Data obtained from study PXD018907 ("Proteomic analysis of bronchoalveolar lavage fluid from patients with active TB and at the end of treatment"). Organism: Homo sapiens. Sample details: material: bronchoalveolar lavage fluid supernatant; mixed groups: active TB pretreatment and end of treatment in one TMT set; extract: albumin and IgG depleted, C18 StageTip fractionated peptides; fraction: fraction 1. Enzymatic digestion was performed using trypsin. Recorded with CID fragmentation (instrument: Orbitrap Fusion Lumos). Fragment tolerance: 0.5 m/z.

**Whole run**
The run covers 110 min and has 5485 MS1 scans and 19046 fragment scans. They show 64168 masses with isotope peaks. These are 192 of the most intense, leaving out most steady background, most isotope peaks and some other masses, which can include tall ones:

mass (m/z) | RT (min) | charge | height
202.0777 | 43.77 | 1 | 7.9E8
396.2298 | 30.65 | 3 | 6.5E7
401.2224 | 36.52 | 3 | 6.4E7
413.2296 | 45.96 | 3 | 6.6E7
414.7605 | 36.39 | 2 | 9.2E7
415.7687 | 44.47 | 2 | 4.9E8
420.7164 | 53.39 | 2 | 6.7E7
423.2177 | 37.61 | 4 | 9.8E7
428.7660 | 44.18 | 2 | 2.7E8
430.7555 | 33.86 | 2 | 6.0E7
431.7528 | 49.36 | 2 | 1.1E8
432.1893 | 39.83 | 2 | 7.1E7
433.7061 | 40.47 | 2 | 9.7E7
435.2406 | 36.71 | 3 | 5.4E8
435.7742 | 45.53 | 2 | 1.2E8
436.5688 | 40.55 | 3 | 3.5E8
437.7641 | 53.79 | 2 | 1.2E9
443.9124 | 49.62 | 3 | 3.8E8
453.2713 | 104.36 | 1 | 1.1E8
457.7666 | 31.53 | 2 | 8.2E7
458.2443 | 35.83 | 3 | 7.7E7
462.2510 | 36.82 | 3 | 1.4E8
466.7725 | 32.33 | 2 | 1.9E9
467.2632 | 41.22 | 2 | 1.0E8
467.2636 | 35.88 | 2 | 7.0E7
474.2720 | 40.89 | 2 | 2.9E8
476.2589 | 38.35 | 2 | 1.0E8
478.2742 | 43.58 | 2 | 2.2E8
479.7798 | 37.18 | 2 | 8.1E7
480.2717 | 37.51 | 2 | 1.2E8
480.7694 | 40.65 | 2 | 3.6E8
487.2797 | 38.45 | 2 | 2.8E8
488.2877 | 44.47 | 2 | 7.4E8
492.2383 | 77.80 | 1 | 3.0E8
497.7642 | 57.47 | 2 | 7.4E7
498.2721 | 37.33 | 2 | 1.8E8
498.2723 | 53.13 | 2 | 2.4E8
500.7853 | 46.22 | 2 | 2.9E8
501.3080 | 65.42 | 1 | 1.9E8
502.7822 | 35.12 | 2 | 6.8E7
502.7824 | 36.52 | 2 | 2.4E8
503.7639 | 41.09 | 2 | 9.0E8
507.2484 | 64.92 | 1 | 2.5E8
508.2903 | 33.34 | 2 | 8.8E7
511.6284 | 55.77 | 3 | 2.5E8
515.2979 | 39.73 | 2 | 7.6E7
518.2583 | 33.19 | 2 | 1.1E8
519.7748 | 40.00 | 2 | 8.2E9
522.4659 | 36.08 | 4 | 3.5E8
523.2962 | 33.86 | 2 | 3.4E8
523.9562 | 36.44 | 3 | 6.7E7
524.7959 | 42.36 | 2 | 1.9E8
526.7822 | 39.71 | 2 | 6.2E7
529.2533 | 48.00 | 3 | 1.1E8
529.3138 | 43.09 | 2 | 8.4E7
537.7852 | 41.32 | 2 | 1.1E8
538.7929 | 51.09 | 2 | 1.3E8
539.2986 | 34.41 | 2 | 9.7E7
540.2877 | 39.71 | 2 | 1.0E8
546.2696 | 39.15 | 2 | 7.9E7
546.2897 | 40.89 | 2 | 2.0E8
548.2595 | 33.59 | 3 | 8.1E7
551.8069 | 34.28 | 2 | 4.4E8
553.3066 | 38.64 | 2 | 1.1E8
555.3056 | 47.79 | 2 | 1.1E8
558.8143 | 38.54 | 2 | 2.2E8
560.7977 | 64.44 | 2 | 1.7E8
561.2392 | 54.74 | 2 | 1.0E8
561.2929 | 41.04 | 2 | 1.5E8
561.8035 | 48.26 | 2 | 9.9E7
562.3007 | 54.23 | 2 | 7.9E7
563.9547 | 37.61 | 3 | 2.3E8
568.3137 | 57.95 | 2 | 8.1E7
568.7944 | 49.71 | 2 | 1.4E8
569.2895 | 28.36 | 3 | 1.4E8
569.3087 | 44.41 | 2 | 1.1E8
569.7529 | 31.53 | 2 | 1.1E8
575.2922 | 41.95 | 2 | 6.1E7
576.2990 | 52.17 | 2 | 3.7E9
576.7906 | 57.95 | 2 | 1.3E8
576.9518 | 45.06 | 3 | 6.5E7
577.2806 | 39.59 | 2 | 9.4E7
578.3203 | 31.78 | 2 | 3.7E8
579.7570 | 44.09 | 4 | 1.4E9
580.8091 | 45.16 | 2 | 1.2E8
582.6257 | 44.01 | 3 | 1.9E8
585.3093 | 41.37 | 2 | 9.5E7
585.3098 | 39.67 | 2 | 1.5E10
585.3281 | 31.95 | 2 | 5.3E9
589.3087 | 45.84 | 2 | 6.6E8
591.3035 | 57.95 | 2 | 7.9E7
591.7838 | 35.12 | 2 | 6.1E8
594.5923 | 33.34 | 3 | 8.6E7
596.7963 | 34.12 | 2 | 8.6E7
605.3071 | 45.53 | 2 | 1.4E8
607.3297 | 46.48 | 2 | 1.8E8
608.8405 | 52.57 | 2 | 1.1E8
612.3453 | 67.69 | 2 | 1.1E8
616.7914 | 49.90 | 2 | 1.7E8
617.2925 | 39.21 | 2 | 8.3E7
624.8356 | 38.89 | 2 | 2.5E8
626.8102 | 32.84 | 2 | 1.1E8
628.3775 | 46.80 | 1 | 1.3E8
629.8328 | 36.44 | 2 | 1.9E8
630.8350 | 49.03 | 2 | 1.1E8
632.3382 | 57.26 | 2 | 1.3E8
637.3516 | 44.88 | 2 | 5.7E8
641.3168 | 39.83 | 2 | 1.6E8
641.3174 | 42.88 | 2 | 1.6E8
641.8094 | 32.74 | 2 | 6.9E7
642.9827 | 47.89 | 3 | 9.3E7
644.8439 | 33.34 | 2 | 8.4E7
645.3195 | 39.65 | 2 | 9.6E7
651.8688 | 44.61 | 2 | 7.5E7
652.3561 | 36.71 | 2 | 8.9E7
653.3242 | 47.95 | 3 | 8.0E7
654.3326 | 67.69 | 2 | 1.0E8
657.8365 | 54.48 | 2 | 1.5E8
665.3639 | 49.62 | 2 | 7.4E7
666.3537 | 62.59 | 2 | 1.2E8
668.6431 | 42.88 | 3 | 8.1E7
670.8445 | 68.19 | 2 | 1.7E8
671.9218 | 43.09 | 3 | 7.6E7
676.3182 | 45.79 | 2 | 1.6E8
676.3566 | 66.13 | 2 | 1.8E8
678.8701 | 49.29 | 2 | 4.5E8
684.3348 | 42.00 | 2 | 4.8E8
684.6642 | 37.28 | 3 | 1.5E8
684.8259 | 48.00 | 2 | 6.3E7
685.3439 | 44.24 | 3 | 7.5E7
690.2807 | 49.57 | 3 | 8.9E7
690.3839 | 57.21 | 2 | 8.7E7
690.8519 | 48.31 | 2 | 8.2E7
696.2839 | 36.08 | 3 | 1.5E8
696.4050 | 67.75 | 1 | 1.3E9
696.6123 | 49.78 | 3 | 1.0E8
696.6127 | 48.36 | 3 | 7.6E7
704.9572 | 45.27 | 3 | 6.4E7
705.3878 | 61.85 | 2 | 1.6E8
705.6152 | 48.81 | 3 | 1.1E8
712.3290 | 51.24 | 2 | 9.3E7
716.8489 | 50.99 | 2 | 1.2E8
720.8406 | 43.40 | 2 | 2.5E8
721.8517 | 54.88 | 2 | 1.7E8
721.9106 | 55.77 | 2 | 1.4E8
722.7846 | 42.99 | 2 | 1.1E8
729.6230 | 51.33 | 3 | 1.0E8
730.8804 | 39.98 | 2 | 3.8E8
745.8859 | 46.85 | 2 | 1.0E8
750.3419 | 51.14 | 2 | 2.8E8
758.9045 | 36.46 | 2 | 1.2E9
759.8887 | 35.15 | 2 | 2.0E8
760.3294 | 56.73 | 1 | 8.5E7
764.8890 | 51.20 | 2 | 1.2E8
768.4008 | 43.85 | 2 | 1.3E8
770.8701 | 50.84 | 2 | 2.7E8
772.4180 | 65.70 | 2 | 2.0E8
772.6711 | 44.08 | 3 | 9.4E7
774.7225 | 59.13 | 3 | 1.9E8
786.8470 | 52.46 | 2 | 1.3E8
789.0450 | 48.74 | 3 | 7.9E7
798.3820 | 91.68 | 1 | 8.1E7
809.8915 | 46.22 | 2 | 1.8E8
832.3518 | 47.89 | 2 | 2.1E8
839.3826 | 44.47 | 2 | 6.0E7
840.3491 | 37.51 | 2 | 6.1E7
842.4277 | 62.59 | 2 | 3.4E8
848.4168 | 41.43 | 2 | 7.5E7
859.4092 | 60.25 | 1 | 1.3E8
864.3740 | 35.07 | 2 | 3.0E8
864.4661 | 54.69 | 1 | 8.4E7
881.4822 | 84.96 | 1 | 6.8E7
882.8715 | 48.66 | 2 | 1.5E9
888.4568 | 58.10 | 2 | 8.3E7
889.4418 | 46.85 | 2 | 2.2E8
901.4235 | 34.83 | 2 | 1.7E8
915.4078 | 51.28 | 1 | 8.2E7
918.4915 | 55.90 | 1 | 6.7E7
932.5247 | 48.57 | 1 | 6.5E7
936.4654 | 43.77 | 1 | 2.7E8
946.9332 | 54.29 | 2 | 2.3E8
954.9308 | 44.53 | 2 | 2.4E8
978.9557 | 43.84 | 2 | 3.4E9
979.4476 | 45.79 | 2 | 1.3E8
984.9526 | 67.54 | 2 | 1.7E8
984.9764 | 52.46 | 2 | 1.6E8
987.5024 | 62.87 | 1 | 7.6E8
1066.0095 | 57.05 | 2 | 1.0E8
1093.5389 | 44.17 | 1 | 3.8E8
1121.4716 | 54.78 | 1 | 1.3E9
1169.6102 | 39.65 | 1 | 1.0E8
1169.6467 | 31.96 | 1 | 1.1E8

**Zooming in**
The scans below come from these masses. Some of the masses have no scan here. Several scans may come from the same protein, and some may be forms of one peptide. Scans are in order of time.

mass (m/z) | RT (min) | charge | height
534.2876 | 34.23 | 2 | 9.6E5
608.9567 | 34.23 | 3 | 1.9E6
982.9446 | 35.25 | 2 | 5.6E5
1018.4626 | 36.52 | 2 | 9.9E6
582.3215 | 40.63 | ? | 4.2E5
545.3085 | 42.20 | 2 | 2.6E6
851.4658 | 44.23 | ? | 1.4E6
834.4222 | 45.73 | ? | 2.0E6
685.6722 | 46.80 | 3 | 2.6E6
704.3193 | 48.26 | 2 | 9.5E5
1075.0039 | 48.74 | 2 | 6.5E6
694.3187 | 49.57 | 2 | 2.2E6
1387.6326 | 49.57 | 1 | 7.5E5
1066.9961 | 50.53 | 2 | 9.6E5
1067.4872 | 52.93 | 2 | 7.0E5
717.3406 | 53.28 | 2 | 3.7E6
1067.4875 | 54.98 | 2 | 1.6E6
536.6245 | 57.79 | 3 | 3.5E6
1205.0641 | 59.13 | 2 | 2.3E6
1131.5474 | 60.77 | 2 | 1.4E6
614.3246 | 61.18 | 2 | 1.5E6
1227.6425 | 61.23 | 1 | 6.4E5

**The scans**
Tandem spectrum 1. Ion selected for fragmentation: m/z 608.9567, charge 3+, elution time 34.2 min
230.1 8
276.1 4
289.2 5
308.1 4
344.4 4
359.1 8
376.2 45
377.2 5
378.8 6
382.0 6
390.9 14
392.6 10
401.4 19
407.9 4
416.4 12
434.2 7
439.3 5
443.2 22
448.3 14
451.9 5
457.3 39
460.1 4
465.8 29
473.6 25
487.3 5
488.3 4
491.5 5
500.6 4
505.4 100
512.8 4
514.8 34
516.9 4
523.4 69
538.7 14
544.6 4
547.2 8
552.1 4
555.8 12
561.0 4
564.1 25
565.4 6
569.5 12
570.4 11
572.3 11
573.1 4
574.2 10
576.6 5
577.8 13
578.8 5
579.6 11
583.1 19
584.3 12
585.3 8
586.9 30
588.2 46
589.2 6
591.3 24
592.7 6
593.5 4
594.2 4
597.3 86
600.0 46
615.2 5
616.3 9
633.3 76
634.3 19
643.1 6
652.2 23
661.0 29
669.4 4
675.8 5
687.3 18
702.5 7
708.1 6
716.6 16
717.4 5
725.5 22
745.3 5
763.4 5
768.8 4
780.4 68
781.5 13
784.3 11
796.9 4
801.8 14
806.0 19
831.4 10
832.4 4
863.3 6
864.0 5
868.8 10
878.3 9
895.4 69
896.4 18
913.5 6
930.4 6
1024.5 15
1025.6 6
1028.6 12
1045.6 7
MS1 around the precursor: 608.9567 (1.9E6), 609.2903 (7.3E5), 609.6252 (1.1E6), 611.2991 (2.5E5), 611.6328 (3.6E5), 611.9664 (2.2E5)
Suggested sequence: VDK(+229.16)DNEDFQESNR
Est. probability: 0.99
Assignments: 289.2 is y(2), 376.2 is y(3), 377.2 is y(3) isotope, 390.9 is y(6)^2, 401.4 is b(5)^2, 448.3 is y(7)^2, 465.8 is b(6)^2, 487.3 is y(4)-H2O, 512.8 is y(8)^2, 523.4 is b(7)^2, 572.3 is b(3), 573.1 is b(3) isotope, 597.3 is b(8)^2, 615.2 is y(5)-H2O, 616.3 is y(5)-NH3, 633.3 is y(5), 634.3 is y(5) isotope, 661.0 is b(9)^2, 669.4 is b(4)-H2O, 687.3 is b(4), 725.5 is b(10)^2, 780.4 is y(6), 781.5 is y(6) isotope, 806.0 is y(11)^2, 895.4 is y(7), 896.4 is y(7) isotope, 930.4 is b(6), 1024.5 is y(8), 1025.6 is y(8) isotope, 1045.6 is b(7)

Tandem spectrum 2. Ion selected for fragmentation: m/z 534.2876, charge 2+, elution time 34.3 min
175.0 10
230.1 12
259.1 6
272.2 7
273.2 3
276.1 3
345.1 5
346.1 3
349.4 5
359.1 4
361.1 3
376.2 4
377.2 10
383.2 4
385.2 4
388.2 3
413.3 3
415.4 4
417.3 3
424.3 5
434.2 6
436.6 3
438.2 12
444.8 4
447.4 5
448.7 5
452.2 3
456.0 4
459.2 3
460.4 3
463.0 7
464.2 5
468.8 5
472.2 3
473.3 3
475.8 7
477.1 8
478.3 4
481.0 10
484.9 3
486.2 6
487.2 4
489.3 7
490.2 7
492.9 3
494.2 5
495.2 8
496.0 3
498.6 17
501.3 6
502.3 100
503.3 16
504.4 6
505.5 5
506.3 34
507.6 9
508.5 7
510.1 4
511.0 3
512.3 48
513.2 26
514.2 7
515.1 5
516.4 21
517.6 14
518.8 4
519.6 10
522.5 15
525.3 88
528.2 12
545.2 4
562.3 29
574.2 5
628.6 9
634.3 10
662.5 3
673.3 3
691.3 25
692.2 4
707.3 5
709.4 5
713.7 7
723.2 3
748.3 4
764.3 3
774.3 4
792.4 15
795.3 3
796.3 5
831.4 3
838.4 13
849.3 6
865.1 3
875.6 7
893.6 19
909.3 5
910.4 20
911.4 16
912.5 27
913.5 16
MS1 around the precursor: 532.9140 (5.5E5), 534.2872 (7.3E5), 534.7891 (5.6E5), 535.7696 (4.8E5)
Suggested sequence: (+229.16)-FEQGTTR
Est. probability: 0.95
Assignments: 175.0 is y(1), 259.1 is y(2)-NH3, 276.1 is y(2), 377.2 is y(3) or b(1), 434.2 is y(4), 506.3 is b(2), 525.3 is precursor-H2O^2, 562.3 is y(5), 634.3 is b(3), 691.3 is y(6) or b(4), 792.4 is b(5), 893.6 is b(6)

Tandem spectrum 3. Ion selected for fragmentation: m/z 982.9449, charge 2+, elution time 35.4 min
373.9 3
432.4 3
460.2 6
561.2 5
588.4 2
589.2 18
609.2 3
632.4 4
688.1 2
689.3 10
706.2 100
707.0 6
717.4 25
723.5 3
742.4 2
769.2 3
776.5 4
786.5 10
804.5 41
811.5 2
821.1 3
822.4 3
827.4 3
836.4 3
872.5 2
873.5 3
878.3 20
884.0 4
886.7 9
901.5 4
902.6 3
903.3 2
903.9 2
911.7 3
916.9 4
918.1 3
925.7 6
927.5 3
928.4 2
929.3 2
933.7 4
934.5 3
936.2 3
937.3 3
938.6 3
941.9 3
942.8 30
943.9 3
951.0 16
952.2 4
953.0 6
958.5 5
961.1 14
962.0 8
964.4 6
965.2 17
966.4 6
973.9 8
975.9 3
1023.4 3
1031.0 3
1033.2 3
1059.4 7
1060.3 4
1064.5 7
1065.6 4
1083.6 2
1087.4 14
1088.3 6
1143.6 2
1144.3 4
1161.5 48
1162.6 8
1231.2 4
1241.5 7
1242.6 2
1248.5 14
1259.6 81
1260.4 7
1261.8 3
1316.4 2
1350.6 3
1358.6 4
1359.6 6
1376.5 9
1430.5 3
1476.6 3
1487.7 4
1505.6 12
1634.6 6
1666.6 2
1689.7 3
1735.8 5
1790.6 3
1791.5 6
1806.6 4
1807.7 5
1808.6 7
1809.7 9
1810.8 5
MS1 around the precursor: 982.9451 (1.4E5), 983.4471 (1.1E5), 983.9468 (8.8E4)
Suggested sequence: (+229.16)-TEEQSPGEGDGNC(+57.02)VTR
Est. probability: 0.99
Assignments: 432.4 is a(2), 460.2 is b(2), 561.2 is a(3), 589.2 is b(3), 689.3 is a(4) or y(6)-NH3, 706.2 is y(6), 717.4 is b(4), 786.5 is b(5)-H2O, 804.5 is b(5), 873.5 is a(6), 878.3 is y(8), 901.5 is b(6), 958.5 is b(7), 973.9 is precursor-H2O^2, 1064.5 is y(10), 1065.6 is y(10) isotope, 1087.4 is b(8), 1088.3 is b(8) isotope, 1143.6 is y(11)-H2O, 1161.5 is y(11), 1162.6 is y(11) isotope, 1241.5 is b(10)-H2O, 1248.5 is y(12), 1259.6 is b(10), 1260.4 is b(10) isotope, 1358.6 is y(13)-H2O, 1359.6 is y(13)-NH3, 1376.5 is y(13), 1430.5 is b(12), 1487.7 is y(14)-H2O, 1505.6 is y(14), 1634.6 is y(15), 1689.7 is b(14), 1790.6 is b(15)

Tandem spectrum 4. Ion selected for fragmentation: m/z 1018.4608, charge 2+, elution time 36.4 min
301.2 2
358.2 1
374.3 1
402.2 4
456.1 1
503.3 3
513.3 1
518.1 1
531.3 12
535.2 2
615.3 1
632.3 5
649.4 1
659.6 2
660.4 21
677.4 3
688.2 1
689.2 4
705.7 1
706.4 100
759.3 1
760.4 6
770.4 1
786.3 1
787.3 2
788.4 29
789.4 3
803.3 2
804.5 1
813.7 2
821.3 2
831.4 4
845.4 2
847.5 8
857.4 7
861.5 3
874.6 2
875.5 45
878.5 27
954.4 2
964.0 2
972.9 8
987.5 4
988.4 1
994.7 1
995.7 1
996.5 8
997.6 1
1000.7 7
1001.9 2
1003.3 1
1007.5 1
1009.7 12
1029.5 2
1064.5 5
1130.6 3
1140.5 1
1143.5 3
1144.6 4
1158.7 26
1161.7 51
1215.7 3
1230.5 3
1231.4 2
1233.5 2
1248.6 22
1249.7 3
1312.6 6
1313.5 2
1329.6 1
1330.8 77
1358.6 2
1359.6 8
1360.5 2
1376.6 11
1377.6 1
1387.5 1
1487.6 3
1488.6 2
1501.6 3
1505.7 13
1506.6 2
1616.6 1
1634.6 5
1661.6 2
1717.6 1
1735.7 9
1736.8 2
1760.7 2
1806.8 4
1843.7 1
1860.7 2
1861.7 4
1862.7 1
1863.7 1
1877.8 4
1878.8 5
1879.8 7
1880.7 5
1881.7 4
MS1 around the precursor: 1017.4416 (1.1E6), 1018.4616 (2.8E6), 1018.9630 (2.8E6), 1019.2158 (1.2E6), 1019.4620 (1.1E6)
Compared with scan 3, the neutral mass is about 71.03 Da heavier. The peaks in common include that scan's y(6), y(8), y(10), y(11), y(12), y(13), y(14) and y(15). Moved by the same mass: scan 3's b(2) to 531.3 (b(3) here), b(3) to 660.4 (b(4) here), b(4) to 788.4 (b(5) here), b(5) to 875.5 (b(6) here), b(8) to 1158.7 (b(9) here).
Suggested sequence: (+229.16)-ATEEQSPGEGDGNC(+57.02)VTR
Est. probability: 0.99
Assignments: 301.2 is b(1), 402.2 is b(2), 503.3 is a(3), 531.3 is b(3), 649.4 is y(5), 660.4 is b(4), 706.4 is y(6), 788.4 is b(5), 789.4 is b(5) isotope, 821.3 is y(7), 847.5 is a(6), 857.4 is b(6)-H2O, 861.5 is y(8)-NH3, 875.5 is b(6), 878.5 is y(8), 1009.7 is precursor-H2O^2, 1064.5 is y(10), 1130.6 is a(9), 1143.5 is y(11)-H2O, 1144.6 is y(11)-NH3, 1158.7 is b(9), 1161.7 is y(11), 1215.7 is b(10), 1248.6 is y(12), 1249.7 is y(12) isotope, 1312.6 is b(11)-H2O, 1313.5 is b(11)-H2O isotope, 1330.8 is b(11), 1358.6 is y(13)-H2O, 1359.6 is y(13)-NH3, 1360.5 is y(13)-NH3 isotope, 1376.6 is y(13), 1377.6 is y(13) isotope, 1487.6 is y(14)-H2O, 1501.6 is b(13), 1505.7 is y(14), 1506.6 is y(14) isotope, 1634.6 is y(15), 1735.7 is y(16), 1736.8 is y(16) isotope, 1861.7 is b(16), 1862.7 is b(16) isotope

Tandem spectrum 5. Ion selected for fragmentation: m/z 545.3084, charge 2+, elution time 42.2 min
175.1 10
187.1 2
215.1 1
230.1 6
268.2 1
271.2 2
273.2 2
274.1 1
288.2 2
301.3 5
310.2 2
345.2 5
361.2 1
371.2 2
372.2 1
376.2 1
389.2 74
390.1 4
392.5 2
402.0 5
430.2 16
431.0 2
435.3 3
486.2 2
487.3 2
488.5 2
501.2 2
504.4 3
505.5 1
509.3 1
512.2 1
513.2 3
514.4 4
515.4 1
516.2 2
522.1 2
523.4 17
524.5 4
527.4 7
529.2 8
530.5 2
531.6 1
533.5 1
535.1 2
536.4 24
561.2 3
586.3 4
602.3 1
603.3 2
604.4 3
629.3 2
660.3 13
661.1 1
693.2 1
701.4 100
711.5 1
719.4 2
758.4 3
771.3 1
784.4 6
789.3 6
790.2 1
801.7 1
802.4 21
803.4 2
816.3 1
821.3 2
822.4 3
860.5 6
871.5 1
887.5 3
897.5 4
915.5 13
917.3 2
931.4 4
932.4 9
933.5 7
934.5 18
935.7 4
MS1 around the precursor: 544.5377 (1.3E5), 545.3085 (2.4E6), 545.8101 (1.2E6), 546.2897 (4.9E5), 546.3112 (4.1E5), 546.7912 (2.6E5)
Suggested sequence: (+229.16)-AEVGDTIR
Est. probability: 0.99
Assignments: 175.1 is y(1), 273.2 is a(1), 288.2 is y(2), 301.3 is b(1), 371.2 is y(3)-H2O, 389.2 is y(3), 390.1 is y(3) isotope, 430.2 is b(2), 504.4 is y(4), 529.2 is b(3), 536.4 is precursor-H2O^2, 561.2 is y(5), 586.3 is b(4), 660.3 is y(6), 661.1 is y(6) isotope, 701.4 is b(5), 784.4 is b(6)-H2O, 789.3 is y(7), 790.2 is y(7) isotope, 802.4 is b(6), 803.4 is b(6) isotope, 887.5 is a(7), 897.5 is b(7)-H2O, 915.5 is b(7)

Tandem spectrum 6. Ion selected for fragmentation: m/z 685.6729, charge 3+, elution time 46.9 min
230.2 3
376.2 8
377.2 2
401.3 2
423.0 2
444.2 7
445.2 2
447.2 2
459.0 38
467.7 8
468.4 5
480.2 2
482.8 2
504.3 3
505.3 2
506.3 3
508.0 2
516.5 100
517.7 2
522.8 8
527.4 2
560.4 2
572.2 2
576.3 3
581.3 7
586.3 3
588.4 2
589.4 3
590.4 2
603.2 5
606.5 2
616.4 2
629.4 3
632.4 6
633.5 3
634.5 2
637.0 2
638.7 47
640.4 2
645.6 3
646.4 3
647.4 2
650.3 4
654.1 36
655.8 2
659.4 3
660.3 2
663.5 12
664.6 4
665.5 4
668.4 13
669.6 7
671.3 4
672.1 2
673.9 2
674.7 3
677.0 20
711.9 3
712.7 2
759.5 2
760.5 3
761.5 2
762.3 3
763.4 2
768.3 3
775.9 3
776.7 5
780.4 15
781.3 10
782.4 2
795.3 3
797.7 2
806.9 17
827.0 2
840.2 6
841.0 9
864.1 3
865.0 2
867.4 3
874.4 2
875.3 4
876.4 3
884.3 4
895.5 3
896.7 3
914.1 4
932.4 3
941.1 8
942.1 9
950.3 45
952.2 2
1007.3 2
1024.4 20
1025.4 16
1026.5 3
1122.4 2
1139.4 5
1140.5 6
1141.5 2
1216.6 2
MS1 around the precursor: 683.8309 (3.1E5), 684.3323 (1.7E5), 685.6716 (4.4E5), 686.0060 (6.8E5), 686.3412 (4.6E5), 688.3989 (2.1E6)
Relative to scan 1, this peptide measures about 230.15 Da heavier. Shared peaks include scan 1's y(3), y(6), y(7) and y(8). Moved by the same mass, divided by the ion's charge: that scan's b(5)^2 to 516.5, b(7)^2 to 638.7.
Suggested sequence: (+229.16)-VDK(+229.16)DN(+0.98)EDFQESNR
Est. probability: 0.99
Assignments: 376.2 is y(3), 377.2 is y(3) isotope, 444.2 is b(2), 445.2 is b(2) isotope, 459.0 is b(4)^2, 516.5 is b(5)^2, 638.7 is b(7)^2, 780.4 is y(6), 781.3 is y(6) isotope, 806.9 is y(11)^2, 864.1 is y(12)^2, 895.5 is y(7), 1024.4 is y(8), 1025.4 is y(8) isotope, 1139.4 is y(9)

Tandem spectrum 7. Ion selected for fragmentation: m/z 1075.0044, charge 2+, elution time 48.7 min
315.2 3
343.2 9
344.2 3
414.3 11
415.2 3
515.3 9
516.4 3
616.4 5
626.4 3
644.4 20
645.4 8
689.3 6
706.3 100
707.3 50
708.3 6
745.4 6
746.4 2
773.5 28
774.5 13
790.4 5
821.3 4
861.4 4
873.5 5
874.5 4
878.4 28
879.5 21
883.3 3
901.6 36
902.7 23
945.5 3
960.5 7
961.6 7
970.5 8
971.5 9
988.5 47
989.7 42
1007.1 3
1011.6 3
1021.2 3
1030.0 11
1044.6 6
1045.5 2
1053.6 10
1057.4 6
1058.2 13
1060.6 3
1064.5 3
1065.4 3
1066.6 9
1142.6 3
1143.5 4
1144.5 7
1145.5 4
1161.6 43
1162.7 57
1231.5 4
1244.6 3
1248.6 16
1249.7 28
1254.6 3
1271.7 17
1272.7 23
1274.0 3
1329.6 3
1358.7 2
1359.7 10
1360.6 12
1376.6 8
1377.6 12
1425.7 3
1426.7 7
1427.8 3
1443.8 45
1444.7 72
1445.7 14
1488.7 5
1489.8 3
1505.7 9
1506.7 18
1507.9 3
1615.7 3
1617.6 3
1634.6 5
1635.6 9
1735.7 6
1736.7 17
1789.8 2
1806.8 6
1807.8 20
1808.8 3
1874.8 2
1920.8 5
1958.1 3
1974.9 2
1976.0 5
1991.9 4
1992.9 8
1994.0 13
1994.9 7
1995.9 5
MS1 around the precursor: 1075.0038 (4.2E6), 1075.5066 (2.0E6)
Against scan 4, this peptide measures about 113.09 Da heavier. The peaks in common include that scan's y(8), y(10), y(11), y(12), y(13), y(14), y(15) and y(16). Moved by the same mass: that scan's b(1) to 414.3 (b(2) here), b(2) to 515.3 (b(3) here), b(3) to 644.4 (b(4) here), b(4) to 773.5 (b(5) here), b(5) to 901.6 (b(6) here).
Suggested sequence: (+229.16)-LATEEQSPGEGDGNC(+57.02)VTR
Est. probability: 0.99
Assignments: 315.2 is a(1), 343.2 is b(1), 414.3 is b(2), 415.2 is b(2) isotope, 515.3 is b(3), 516.4 is b(3) isotope, 616.4 is a(4), 626.4 is b(4)-H2O, 644.4 is b(4), 645.4 is b(4) isotope, 689.3 is y(6)-NH3, 706.3 is y(6), 707.3 is y(6) isotope, 745.4 is a(5), 773.5 is b(5), 774.5 is b(5) isotope, 821.3 is y(7), 861.4 is y(8)-NH3, 873.5 is a(6), 878.4 is y(8), 901.6 is b(6), 902.7 is b(6) isotope, 960.5 is a(7), 970.5 is b(7)-H2O, 971.5 is b(7)-NH3, 988.5 is b(7), 1064.5 is y(10), 1142.6 is b(9), 1143.5 is y(11)-H2O, 1144.5 is y(11)-NH3, 1145.5 is y(11)-NH3 isotope, 1161.6 is y(11), 1231.5 is y(12)-NH3, 1248.6 is y(12), 1254.6 is b(10)-NH3, 1271.7 is b(10), 1358.7 is y(13)-H2O, 1359.7 is y(13)-NH3, 1376.6 is y(13), 1425.7 is b(12)-H2O, 1426.7 is b(12)-NH3, 1427.8 is b(12)-NH3 isotope, 1443.8 is b(12), 1488.7 is y(14)-NH3, 1489.8 is y(14)-NH3 isotope, 1505.7 is y(14), 1617.6 is y(15)-NH3, 1634.6 is y(15), 1735.7 is y(16), 1789.8 is y(17)-NH3, 1806.8 is y(17), 1974.9 is b(17)

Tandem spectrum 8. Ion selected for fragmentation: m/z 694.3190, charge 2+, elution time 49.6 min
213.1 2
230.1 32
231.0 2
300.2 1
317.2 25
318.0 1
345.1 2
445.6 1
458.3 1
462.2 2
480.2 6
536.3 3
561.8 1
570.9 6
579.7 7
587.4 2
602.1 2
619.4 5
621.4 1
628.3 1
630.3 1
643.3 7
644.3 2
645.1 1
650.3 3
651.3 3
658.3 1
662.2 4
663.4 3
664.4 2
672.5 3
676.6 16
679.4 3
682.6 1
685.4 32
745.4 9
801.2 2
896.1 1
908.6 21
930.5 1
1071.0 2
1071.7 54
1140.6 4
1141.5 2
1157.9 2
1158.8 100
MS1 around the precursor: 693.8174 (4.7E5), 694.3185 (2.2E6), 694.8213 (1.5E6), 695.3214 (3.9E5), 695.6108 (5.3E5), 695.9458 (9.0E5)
Suggested sequence: (+229.16)-NNEGTYYSPN
Est. probability: 0.99
Assignments: 230.1 is y(2), 317.2 is y(3), 480.2 is y(4), 587.4 is b(3), 643.3 is y(5), 685.4 is precursor-H2O^2, 745.4 is b(5), 908.6 is b(6), 1071.7 is b(7), 1140.6 is b(8)-H2O, 1158.8 is b(8)

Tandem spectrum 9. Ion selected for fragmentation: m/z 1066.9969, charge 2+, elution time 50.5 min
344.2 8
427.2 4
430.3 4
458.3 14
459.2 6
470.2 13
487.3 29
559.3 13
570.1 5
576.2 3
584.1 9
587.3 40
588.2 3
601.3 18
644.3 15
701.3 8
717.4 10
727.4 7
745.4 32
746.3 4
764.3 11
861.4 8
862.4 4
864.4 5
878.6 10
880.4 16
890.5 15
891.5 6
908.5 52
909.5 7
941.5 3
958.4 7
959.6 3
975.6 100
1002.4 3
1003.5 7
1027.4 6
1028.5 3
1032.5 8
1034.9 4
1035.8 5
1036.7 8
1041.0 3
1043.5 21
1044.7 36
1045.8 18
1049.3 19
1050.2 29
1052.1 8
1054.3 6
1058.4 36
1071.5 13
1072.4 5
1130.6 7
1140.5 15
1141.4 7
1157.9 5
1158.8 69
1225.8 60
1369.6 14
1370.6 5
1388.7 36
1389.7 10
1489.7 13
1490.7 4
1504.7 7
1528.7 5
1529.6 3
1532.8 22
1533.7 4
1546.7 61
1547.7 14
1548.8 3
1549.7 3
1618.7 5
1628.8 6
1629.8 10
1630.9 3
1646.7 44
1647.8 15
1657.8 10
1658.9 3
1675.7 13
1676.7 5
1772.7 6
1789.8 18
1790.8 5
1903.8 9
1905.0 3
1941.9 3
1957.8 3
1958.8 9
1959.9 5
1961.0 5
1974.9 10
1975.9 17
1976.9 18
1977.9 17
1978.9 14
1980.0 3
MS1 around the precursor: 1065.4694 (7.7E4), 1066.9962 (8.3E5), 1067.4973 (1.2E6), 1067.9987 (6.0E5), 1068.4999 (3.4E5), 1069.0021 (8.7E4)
Relative to scan 8, the neutral mass is about 745.36 Da heavier. The peaks in common include that scan's b(3), b(5), b(6) and b(7). Shifted by that mass: scan 8's y(2) to 975.6 (y(8) here), y(5) to 1388.7 (y(11) here).
Suggested sequence: (+229.16)-NNEGTYYSPNYNPQSR
Est. probability: 0.99
Assignments: 344.2 is b(1), 430.3 is a(2), 458.3 is b(2), 459.2 is b(2) isotope, 470.2 is y(4)-NH3, 487.3 is y(4), 559.3 is a(3), 587.3 is b(3), 588.2 is b(3) isotope, 601.3 is y(5), 644.3 is b(4), 717.4 is a(5), 727.4 is b(5)-H2O, 745.4 is b(5), 764.3 is y(6), 861.4 is y(7)-NH3, 862.4 is y(7)-NH3 isotope, 878.6 is y(7), 880.4 is a(6), 890.5 is b(6)-H2O, 908.5 is b(6), 909.5 is b(6) isotope, 958.4 is y(8)-NH3, 975.6 is y(8), 1043.5 is a(7), 1058.4 is precursor-H2O^2, 1071.5 is b(7), 1072.4 is b(7) isotope, 1130.6 is a(8), 1140.5 is b(8)-H2O, 1369.6 is b(10), 1388.7 is y(11), 1389.7 is y(11) isotope, 1489.7 is y(12), 1490.7 is y(12) isotope, 1504.7 is a(11), 1528.7 is y(13)-H2O, 1532.8 is b(11), 1533.7 is b(11) isotope, 1546.7 is y(13), 1547.7 is y(13) isotope, 1618.7 is a(12), 1628.8 is b(12)-H2O, 1629.8 is b(12)-NH3, 1630.9 is b(12)-NH3 isotope, 1646.7 is b(12), 1647.8 is b(12) isotope, 1657.8 is y(14)-H2O, 1658.9 is y(14)-H2O isotope, 1675.7 is y(14), 1676.7 is y(14) isotope, 1772.7 is y(15)-NH3, 1789.8 is y(15), 1790.8 is y(15) isotope, 1941.9 is b(15)-NH3, 1958.8 is b(15), 1959.9 is b(15) isotope

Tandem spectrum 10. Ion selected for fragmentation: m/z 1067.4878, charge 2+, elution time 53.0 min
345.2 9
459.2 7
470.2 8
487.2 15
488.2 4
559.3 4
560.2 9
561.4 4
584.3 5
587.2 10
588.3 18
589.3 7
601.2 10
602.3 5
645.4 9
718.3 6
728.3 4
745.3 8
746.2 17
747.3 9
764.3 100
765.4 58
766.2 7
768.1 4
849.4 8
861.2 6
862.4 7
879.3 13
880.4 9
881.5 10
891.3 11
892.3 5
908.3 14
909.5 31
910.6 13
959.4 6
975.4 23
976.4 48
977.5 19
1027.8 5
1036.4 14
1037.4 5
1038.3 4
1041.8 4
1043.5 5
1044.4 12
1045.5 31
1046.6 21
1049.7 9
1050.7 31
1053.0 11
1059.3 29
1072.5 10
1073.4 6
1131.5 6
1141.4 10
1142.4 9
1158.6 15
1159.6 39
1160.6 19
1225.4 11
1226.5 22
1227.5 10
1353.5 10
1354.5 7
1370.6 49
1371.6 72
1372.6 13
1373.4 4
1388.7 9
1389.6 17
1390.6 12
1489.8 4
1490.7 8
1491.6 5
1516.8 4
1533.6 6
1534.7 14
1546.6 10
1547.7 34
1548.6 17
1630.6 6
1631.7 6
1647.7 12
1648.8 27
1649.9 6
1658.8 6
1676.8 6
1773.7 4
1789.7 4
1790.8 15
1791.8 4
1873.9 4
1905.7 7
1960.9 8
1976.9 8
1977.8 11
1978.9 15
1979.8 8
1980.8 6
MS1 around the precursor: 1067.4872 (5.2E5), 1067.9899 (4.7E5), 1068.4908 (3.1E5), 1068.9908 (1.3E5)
Relative to scan 9, this peptide measures about 0.98 Da heavier. The peaks in common include scan 9's y(4), y(5), y(6), y(8), y(11), y(13) and y(15).
Suggested sequence: (+229.16)-N(+0.98)NEGTYYSPNYNPQSR
Est. probability: 0.50
Not ruled out: (+229.16)-NN(+0.98)EGTYYSPNYNPQSR (confidence 0.35); (+229.16)-NNEGTYYSPN(+0.98)YNPQSR (confidence 0.10)
Assignments, assuming the first: 345.2 is b(1), 459.2 is b(2), 470.2 is y(4)-NH3, 487.2 is y(4), 560.2 is a(3), 584.3 is y(5)-NH3, 588.3 is b(3), 589.3 is b(3) isotope, 601.2 is y(5), 602.3 is y(5) isotope, 645.4 is b(4), 718.3 is a(5), 728.3 is b(5)-H2O, 745.3 is y(12)^2, 746.2 is b(5), 764.3 is y(6), 765.4 is y(6) isotope, 891.3 is b(6)-H2O, 909.5 is b(6), 910.6 is b(6) isotope, 975.4 is y(8), 1044.4 is a(7) or y(9)-H2O, 1045.5 is y(9)-NH3, 1046.6 is y(9)-NH3 isotope, 1072.5 is b(7), 1073.4 is b(7) isotope, 1131.5 is a(8), 1141.4 is b(8)-H2O, 1142.4 is b(8)-H2O isotope, 1159.6 is b(8), 1160.6 is b(8) isotope, 1225.4 is y(10), 1353.5 is b(10)-NH3, 1354.5 is b(10)-NH3 isotope, 1370.6 is b(10), 1371.6 is y(11)-NH3, 1372.6 is y(11)-NH3 isotope, 1388.7 is y(11), 1533.6 is b(11), 1546.6 is y(13), 1630.6 is b(12)-NH3, 1631.7 is b(12)-NH3 isotope, 1647.7 is b(12), 1658.8 is y(14)-NH3, 1789.7 is y(15)

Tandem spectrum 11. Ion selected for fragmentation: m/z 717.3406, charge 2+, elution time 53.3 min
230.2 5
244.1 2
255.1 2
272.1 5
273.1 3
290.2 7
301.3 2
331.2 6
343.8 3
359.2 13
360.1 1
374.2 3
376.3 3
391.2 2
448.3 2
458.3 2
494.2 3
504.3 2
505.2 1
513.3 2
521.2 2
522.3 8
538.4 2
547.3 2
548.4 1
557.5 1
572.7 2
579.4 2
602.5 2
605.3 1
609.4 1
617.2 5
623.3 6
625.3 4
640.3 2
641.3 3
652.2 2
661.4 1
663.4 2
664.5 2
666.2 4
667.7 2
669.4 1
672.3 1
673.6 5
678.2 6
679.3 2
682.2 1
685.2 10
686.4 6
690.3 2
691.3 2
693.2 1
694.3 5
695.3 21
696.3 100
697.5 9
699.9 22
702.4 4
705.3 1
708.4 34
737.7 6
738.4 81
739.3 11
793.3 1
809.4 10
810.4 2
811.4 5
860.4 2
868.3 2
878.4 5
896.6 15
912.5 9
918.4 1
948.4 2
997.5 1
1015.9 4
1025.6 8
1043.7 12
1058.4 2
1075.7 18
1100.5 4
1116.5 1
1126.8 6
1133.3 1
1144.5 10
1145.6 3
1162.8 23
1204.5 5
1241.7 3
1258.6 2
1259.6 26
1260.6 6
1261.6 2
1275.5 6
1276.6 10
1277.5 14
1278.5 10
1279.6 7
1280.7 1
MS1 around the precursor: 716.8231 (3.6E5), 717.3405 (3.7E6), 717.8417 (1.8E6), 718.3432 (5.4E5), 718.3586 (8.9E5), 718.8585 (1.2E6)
Suggested sequence: (+229.16)-EYTDASFTN(+0.98)R
Est. probability: 0.99
Assignments: 272.1 is y(2)-H2O, 290.2 is y(2), 331.2 is a(1), 359.2 is b(1), 360.1 is b(1) isotope, 374.2 is y(3)-NH3, 391.2 is y(3), 494.2 is a(2), 522.3 is b(2), 623.3 is b(3), 625.3 is y(5), 696.3 is y(6), 697.5 is y(6) isotope, 708.4 is precursor-H2O^2, 738.4 is b(4), 739.3 is b(4) isotope, 809.4 is b(5), 810.4 is b(5) isotope, 811.4 is y(7), 878.4 is b(6)-H2O, 896.6 is b(6), 912.5 is y(8), 1025.6 is b(7)-H2O, 1144.5 is b(8), 1145.6 is b(8) isotope, 1241.7 is b(9)-H2O, 1259.6 is b(9), 1260.6 is b(9) isotope

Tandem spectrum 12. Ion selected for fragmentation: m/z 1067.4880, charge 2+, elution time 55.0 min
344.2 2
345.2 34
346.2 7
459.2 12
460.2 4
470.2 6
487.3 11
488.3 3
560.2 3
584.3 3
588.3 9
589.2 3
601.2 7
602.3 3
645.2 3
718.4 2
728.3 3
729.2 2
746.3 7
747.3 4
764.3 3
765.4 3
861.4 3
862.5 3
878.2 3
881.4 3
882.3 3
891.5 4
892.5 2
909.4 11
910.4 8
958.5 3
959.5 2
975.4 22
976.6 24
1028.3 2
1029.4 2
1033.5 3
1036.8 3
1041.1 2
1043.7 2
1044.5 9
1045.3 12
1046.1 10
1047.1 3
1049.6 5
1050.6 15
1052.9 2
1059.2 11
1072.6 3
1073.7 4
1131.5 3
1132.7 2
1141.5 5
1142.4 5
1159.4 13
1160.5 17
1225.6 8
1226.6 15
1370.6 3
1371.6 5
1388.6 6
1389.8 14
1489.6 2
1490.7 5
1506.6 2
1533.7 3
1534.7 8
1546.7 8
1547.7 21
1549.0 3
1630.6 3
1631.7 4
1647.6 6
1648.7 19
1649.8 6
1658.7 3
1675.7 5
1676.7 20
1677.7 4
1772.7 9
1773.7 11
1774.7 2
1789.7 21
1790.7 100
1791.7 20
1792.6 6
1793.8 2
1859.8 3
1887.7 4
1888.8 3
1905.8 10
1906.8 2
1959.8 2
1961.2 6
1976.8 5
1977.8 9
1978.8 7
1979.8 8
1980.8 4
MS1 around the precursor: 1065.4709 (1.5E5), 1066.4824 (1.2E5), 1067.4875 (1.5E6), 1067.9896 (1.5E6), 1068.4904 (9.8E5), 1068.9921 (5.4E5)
Suggested sequence: (+229.16)-NN(+0.98)EGTYYSPNYNPQSR
Est. probability: 0.50
Not ruled out: (+229.16)-N(+0.98)NEGTYYSPNYNPQSR (confidence 0.50)
Assignments, assuming the first: 344.2 is b(1), 459.2 is b(2), 460.2 is b(2) isotope, 470.2 is y(4)-NH3, 487.3 is y(4), 560.2 is a(3), 584.3 is y(5)-NH3, 588.3 is b(3), 589.2 is b(3) isotope, 601.2 is y(5), 602.3 is y(5) isotope, 645.2 is b(4), 718.4 is a(5), 728.3 is b(5)-H2O, 764.3 is y(6), 861.4 is y(7)-NH3, 878.2 is y(7), 881.4 is a(6), 891.5 is b(6)-H2O, 909.4 is b(6), 910.4 is b(6) isotope, 958.5 is y(8)-NH3, 959.5 is y(8)-NH3 isotope, 975.4 is y(8), 1044.5 is a(7) or y(9)-H2O, 1059.2 is precursor-NH3^2, 1072.6 is b(7), 1131.5 is a(8), 1141.5 is b(8)-H2O, 1142.4 is b(8)-NH3, 1159.4 is b(8), 1225.6 is y(10), 1371.6 is y(11)-NH3, 1388.6 is y(11), 1489.6 is y(12), 1533.7 is b(11), 1546.7 is y(13), 1630.6 is b(12)-NH3, 1631.7 is b(12)-NH3 isotope, 1647.6 is b(12), 1658.7 is y(14)-NH3, 1675.7 is y(14), 1772.7 is y(15)-H2O, 1773.7 is y(15)-NH3, 1774.7 is y(15)-NH3 isotope, 1790.7 is y(15), 1791.7 is y(15) isotope, 1959.8 is b(15)

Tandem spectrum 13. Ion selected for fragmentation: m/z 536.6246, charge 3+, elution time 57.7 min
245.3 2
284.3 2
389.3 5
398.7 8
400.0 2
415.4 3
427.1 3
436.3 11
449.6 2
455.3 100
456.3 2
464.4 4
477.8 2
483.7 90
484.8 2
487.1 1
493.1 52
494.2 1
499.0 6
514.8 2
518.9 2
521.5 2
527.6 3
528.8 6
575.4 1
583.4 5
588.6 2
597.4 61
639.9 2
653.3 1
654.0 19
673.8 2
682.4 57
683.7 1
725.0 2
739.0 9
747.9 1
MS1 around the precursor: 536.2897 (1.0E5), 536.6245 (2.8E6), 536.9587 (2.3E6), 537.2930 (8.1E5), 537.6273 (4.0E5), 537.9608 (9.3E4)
Suggested sequence: (+229.16)-ERGPEEEHLGIL
Est. probability: 0.99
Assignments: 245.3 is y(2), 398.7 is b(8)^3, 415.4 is y(4), 436.3 is b(9)^3, 455.3 is b(10)^3 or b(6)-H2O^2, 464.4 is b(6)^2, 493.1 is b(11)^3, 518.9 is y(9)^2, 528.8 is b(7)^2, 597.4 is b(8)^2, 654.0 is b(9)^2, 682.4 is b(10)^2, 739.0 is b(11)^2

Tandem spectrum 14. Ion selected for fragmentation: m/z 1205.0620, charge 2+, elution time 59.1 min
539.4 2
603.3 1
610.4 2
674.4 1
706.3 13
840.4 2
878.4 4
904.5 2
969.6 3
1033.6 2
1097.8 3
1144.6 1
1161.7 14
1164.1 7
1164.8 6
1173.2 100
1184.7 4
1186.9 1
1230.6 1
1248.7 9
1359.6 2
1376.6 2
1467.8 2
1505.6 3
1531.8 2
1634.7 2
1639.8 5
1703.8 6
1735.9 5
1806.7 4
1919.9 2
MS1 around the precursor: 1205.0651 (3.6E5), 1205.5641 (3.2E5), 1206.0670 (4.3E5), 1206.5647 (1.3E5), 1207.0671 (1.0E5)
Against scan 7, this peptide measures about 260.12 Da heavier. Shared peaks include scan 7's y(6), y(8), y(13), y(14), y(15), y(16) and y(17). Moved by the same mass: scan 7's b(2) to 674.4 (b(4) here), b(4) to 904.5 (b(6) here), b(5) to 1033.6 (b(7) here), b(6) to 1161.7 (b(8) here), b(7) to 1248.7 (b(9) here).
Suggested sequence: (+229.16)-M(+15.99)LLATEEQSPGEGDGNC(+57.02)VTR
Est. probability: 0.99
Assignments: 674.4 is b(4), 706.3 is y(6), 878.4 is y(8), 904.5 is b(6), 1033.6 is b(7), 1161.7 is b(8), 1248.7 is b(9), 1376.6 is y(13), 1505.6 is y(14), 1531.8 is b(12), 1634.7 is y(15), 1703.8 is b(14), 1735.9 is y(16), 1806.7 is y(17)

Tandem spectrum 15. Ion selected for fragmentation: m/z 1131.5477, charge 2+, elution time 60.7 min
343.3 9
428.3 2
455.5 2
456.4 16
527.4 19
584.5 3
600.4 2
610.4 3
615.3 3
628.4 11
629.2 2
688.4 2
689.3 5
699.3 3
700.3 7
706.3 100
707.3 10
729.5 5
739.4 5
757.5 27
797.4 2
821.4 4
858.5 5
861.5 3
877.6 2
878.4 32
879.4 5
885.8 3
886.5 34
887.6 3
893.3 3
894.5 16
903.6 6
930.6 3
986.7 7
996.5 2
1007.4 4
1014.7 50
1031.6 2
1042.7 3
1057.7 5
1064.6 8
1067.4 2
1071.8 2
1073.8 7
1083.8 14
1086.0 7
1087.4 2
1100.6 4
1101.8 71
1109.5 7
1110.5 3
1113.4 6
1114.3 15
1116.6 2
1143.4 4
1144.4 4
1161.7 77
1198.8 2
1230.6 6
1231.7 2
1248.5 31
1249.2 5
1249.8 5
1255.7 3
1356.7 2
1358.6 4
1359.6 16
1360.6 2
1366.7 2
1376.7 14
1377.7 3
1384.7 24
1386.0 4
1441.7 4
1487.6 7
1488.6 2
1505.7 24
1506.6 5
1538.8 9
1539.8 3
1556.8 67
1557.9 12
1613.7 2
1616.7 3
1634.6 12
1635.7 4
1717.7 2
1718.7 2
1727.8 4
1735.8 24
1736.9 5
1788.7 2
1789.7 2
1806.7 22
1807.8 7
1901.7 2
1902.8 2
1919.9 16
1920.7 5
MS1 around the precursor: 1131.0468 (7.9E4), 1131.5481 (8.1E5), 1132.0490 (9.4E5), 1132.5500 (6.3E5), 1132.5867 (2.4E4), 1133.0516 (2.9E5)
Against scan 7, this peptide measures about 113.09 Da heavier. The peaks in common include scan 7's y(10), y(11), y(12), y(13), y(14), y(15), y(16) and y(17). Moved by the same mass: scan 7's b(2) to 527.4 (b(3) here), b(3) to 628.4 (b(4) here), b(4) to 757.5 (b(5) here), b(5) to 886.5 (b(6) here), b(6) to 1014.7 (b(7) here).
Suggested sequence: (+229.16)-LLATEEQSPGEGDGNC(+57.02)VTR
Est. probability: 0.99
Assignments: 343.3 is b(1), 428.3 is a(2), 456.4 is b(2), 527.4 is b(3), 600.4 is a(4), 610.4 is b(4)-H2O, 628.4 is b(4), 629.2 is b(4) isotope, 688.4 is y(6)-H2O, 706.3 is y(6), 707.3 is y(6) isotope, 729.5 is a(5), 739.4 is b(5)-H2O, 757.5 is b(5), 821.4 is y(7), 858.5 is a(6), 861.5 is y(8)-NH3, 878.4 is y(8), 879.4 is y(8) isotope, 886.5 is b(6), 887.6 is b(6) isotope, 986.7 is a(7), 996.5 is b(7)-H2O, 1007.4 is y(9), 1014.7 is b(7), 1064.6 is y(10), 1073.8 is a(8), 1101.8 is b(8), 1143.4 is y(11)-H2O, 1144.4 is y(11)-NH3, 1161.7 is y(11), 1198.8 is b(9), 1230.6 is y(12)-H2O, 1231.7 is y(12)-H2O isotope, 1248.5 is y(12), 1255.7 is b(10), 1356.7 is a(11), 1358.6 is y(13)-H2O, 1359.6 is y(13)-NH3, 1360.6 is y(13)-NH3 isotope, 1366.7 is b(11)-H2O, 1376.7 is y(13), 1377.7 is y(13) isotope, 1384.7 is b(11), 1441.7 is b(12), 1487.6 is y(14)-H2O, 1505.7 is y(14), 1506.6 is y(14) isotope, 1538.8 is b(13)-H2O, 1556.8 is b(13), 1557.9 is b(13) isotope, 1616.7 is y(15)-H2O, 1634.6 is y(15), 1635.7 is y(15) isotope, 1717.7 is y(16)-H2O, 1727.8 is b(15), 1735.8 is y(16), 1736.9 is y(16) isotope, 1788.7 is y(17)-H2O, 1806.7 is y(17), 1807.8 is y(17) isotope, 1919.9 is y(18), 1920.7 is y(18) isotope

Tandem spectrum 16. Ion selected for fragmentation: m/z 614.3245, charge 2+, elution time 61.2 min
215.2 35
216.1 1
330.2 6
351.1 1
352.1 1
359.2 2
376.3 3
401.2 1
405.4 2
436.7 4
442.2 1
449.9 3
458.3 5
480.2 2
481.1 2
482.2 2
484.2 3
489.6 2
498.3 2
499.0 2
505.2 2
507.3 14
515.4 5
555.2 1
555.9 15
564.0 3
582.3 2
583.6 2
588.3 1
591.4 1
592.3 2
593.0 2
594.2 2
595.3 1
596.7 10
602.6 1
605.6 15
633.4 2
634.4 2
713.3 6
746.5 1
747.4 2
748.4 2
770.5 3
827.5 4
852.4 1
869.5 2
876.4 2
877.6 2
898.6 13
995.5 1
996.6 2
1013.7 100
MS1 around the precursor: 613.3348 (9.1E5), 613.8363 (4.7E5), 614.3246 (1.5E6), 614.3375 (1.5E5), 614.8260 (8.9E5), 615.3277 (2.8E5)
Suggested sequence: (+229.16)-EVGPTNADPV
Est. probability: 0.99
Assignments: 215.2 is y(2), 330.2 is y(3), 359.2 is b(1), 458.3 is b(2), 594.2 is b(4)-H2O, 605.6 is precursor-H2O^2, 770.5 is y(8), 827.5 is b(6), 898.6 is b(7), 1013.7 is b(8)

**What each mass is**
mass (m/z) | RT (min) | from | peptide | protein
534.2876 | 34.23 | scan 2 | (+229.16)-FEQGTTR | CP
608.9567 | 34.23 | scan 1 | VDK(+229.16)DNEDFQESNR | CP
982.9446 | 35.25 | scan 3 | (+229.16)-TEEQSPGEGDGNC(+57.02)VTR | CP
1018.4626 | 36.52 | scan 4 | (+229.16)-ATEEQSPGEGDGNC(+57.02)VTR | CP
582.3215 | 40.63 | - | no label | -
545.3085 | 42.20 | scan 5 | (+229.16)-AEVGDTIR | CP
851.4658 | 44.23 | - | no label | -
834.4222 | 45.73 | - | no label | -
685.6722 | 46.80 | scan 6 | (+229.16)-VDK(+229.16)DN(+0.98)EDFQESNR | CP
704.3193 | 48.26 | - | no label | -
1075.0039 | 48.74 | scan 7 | (+229.16)-LATEEQSPGEGDGNC(+57.02)VTR | CP
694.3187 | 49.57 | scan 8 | (+229.16)-NNEGTYYSPN | CP
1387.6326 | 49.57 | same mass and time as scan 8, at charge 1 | (+229.16)-NNEGTYYSPN | CP
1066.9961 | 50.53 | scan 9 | (+229.16)-NNEGTYYSPNYNPQSR | CP
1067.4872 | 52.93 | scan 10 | (+229.16)-N(+0.98)NEGTYYSPNYNPQSR (site uncertain) | CP
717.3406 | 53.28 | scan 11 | (+229.16)-EYTDASFTN(+0.98)R | CP
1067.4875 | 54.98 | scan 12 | (+229.16)-NN(+0.98)EGTYYSPNYNPQSR (site uncertain) | CP
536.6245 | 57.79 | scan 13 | (+229.16)-ERGPEEEHLGIL | CP
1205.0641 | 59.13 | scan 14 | (+229.16)-M(+15.99)LLATEEQSPGEGDGNC(+57.02)VTR | CP
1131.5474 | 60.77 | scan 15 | (+229.16)-LLATEEQSPGEGDGNC(+57.02)VTR | CP
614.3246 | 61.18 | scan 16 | (+229.16)-EVGPTNADPV | CP
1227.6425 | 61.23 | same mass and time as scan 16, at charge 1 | (+229.16)-EVGPTNADPV | CP

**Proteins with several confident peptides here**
- Scans 1, 2, 3, 4, 5, 6, 7, 8, 9, 10, 11, 12, 13, 14, 15 and 16: 13 peptides of Ceruloplasmin (CP, P00450). These scans cover residues 158-177, 246-258, 409-415, 427-436, 438-449, 455-462, 485-500 and 524-533 of its 1065 residues.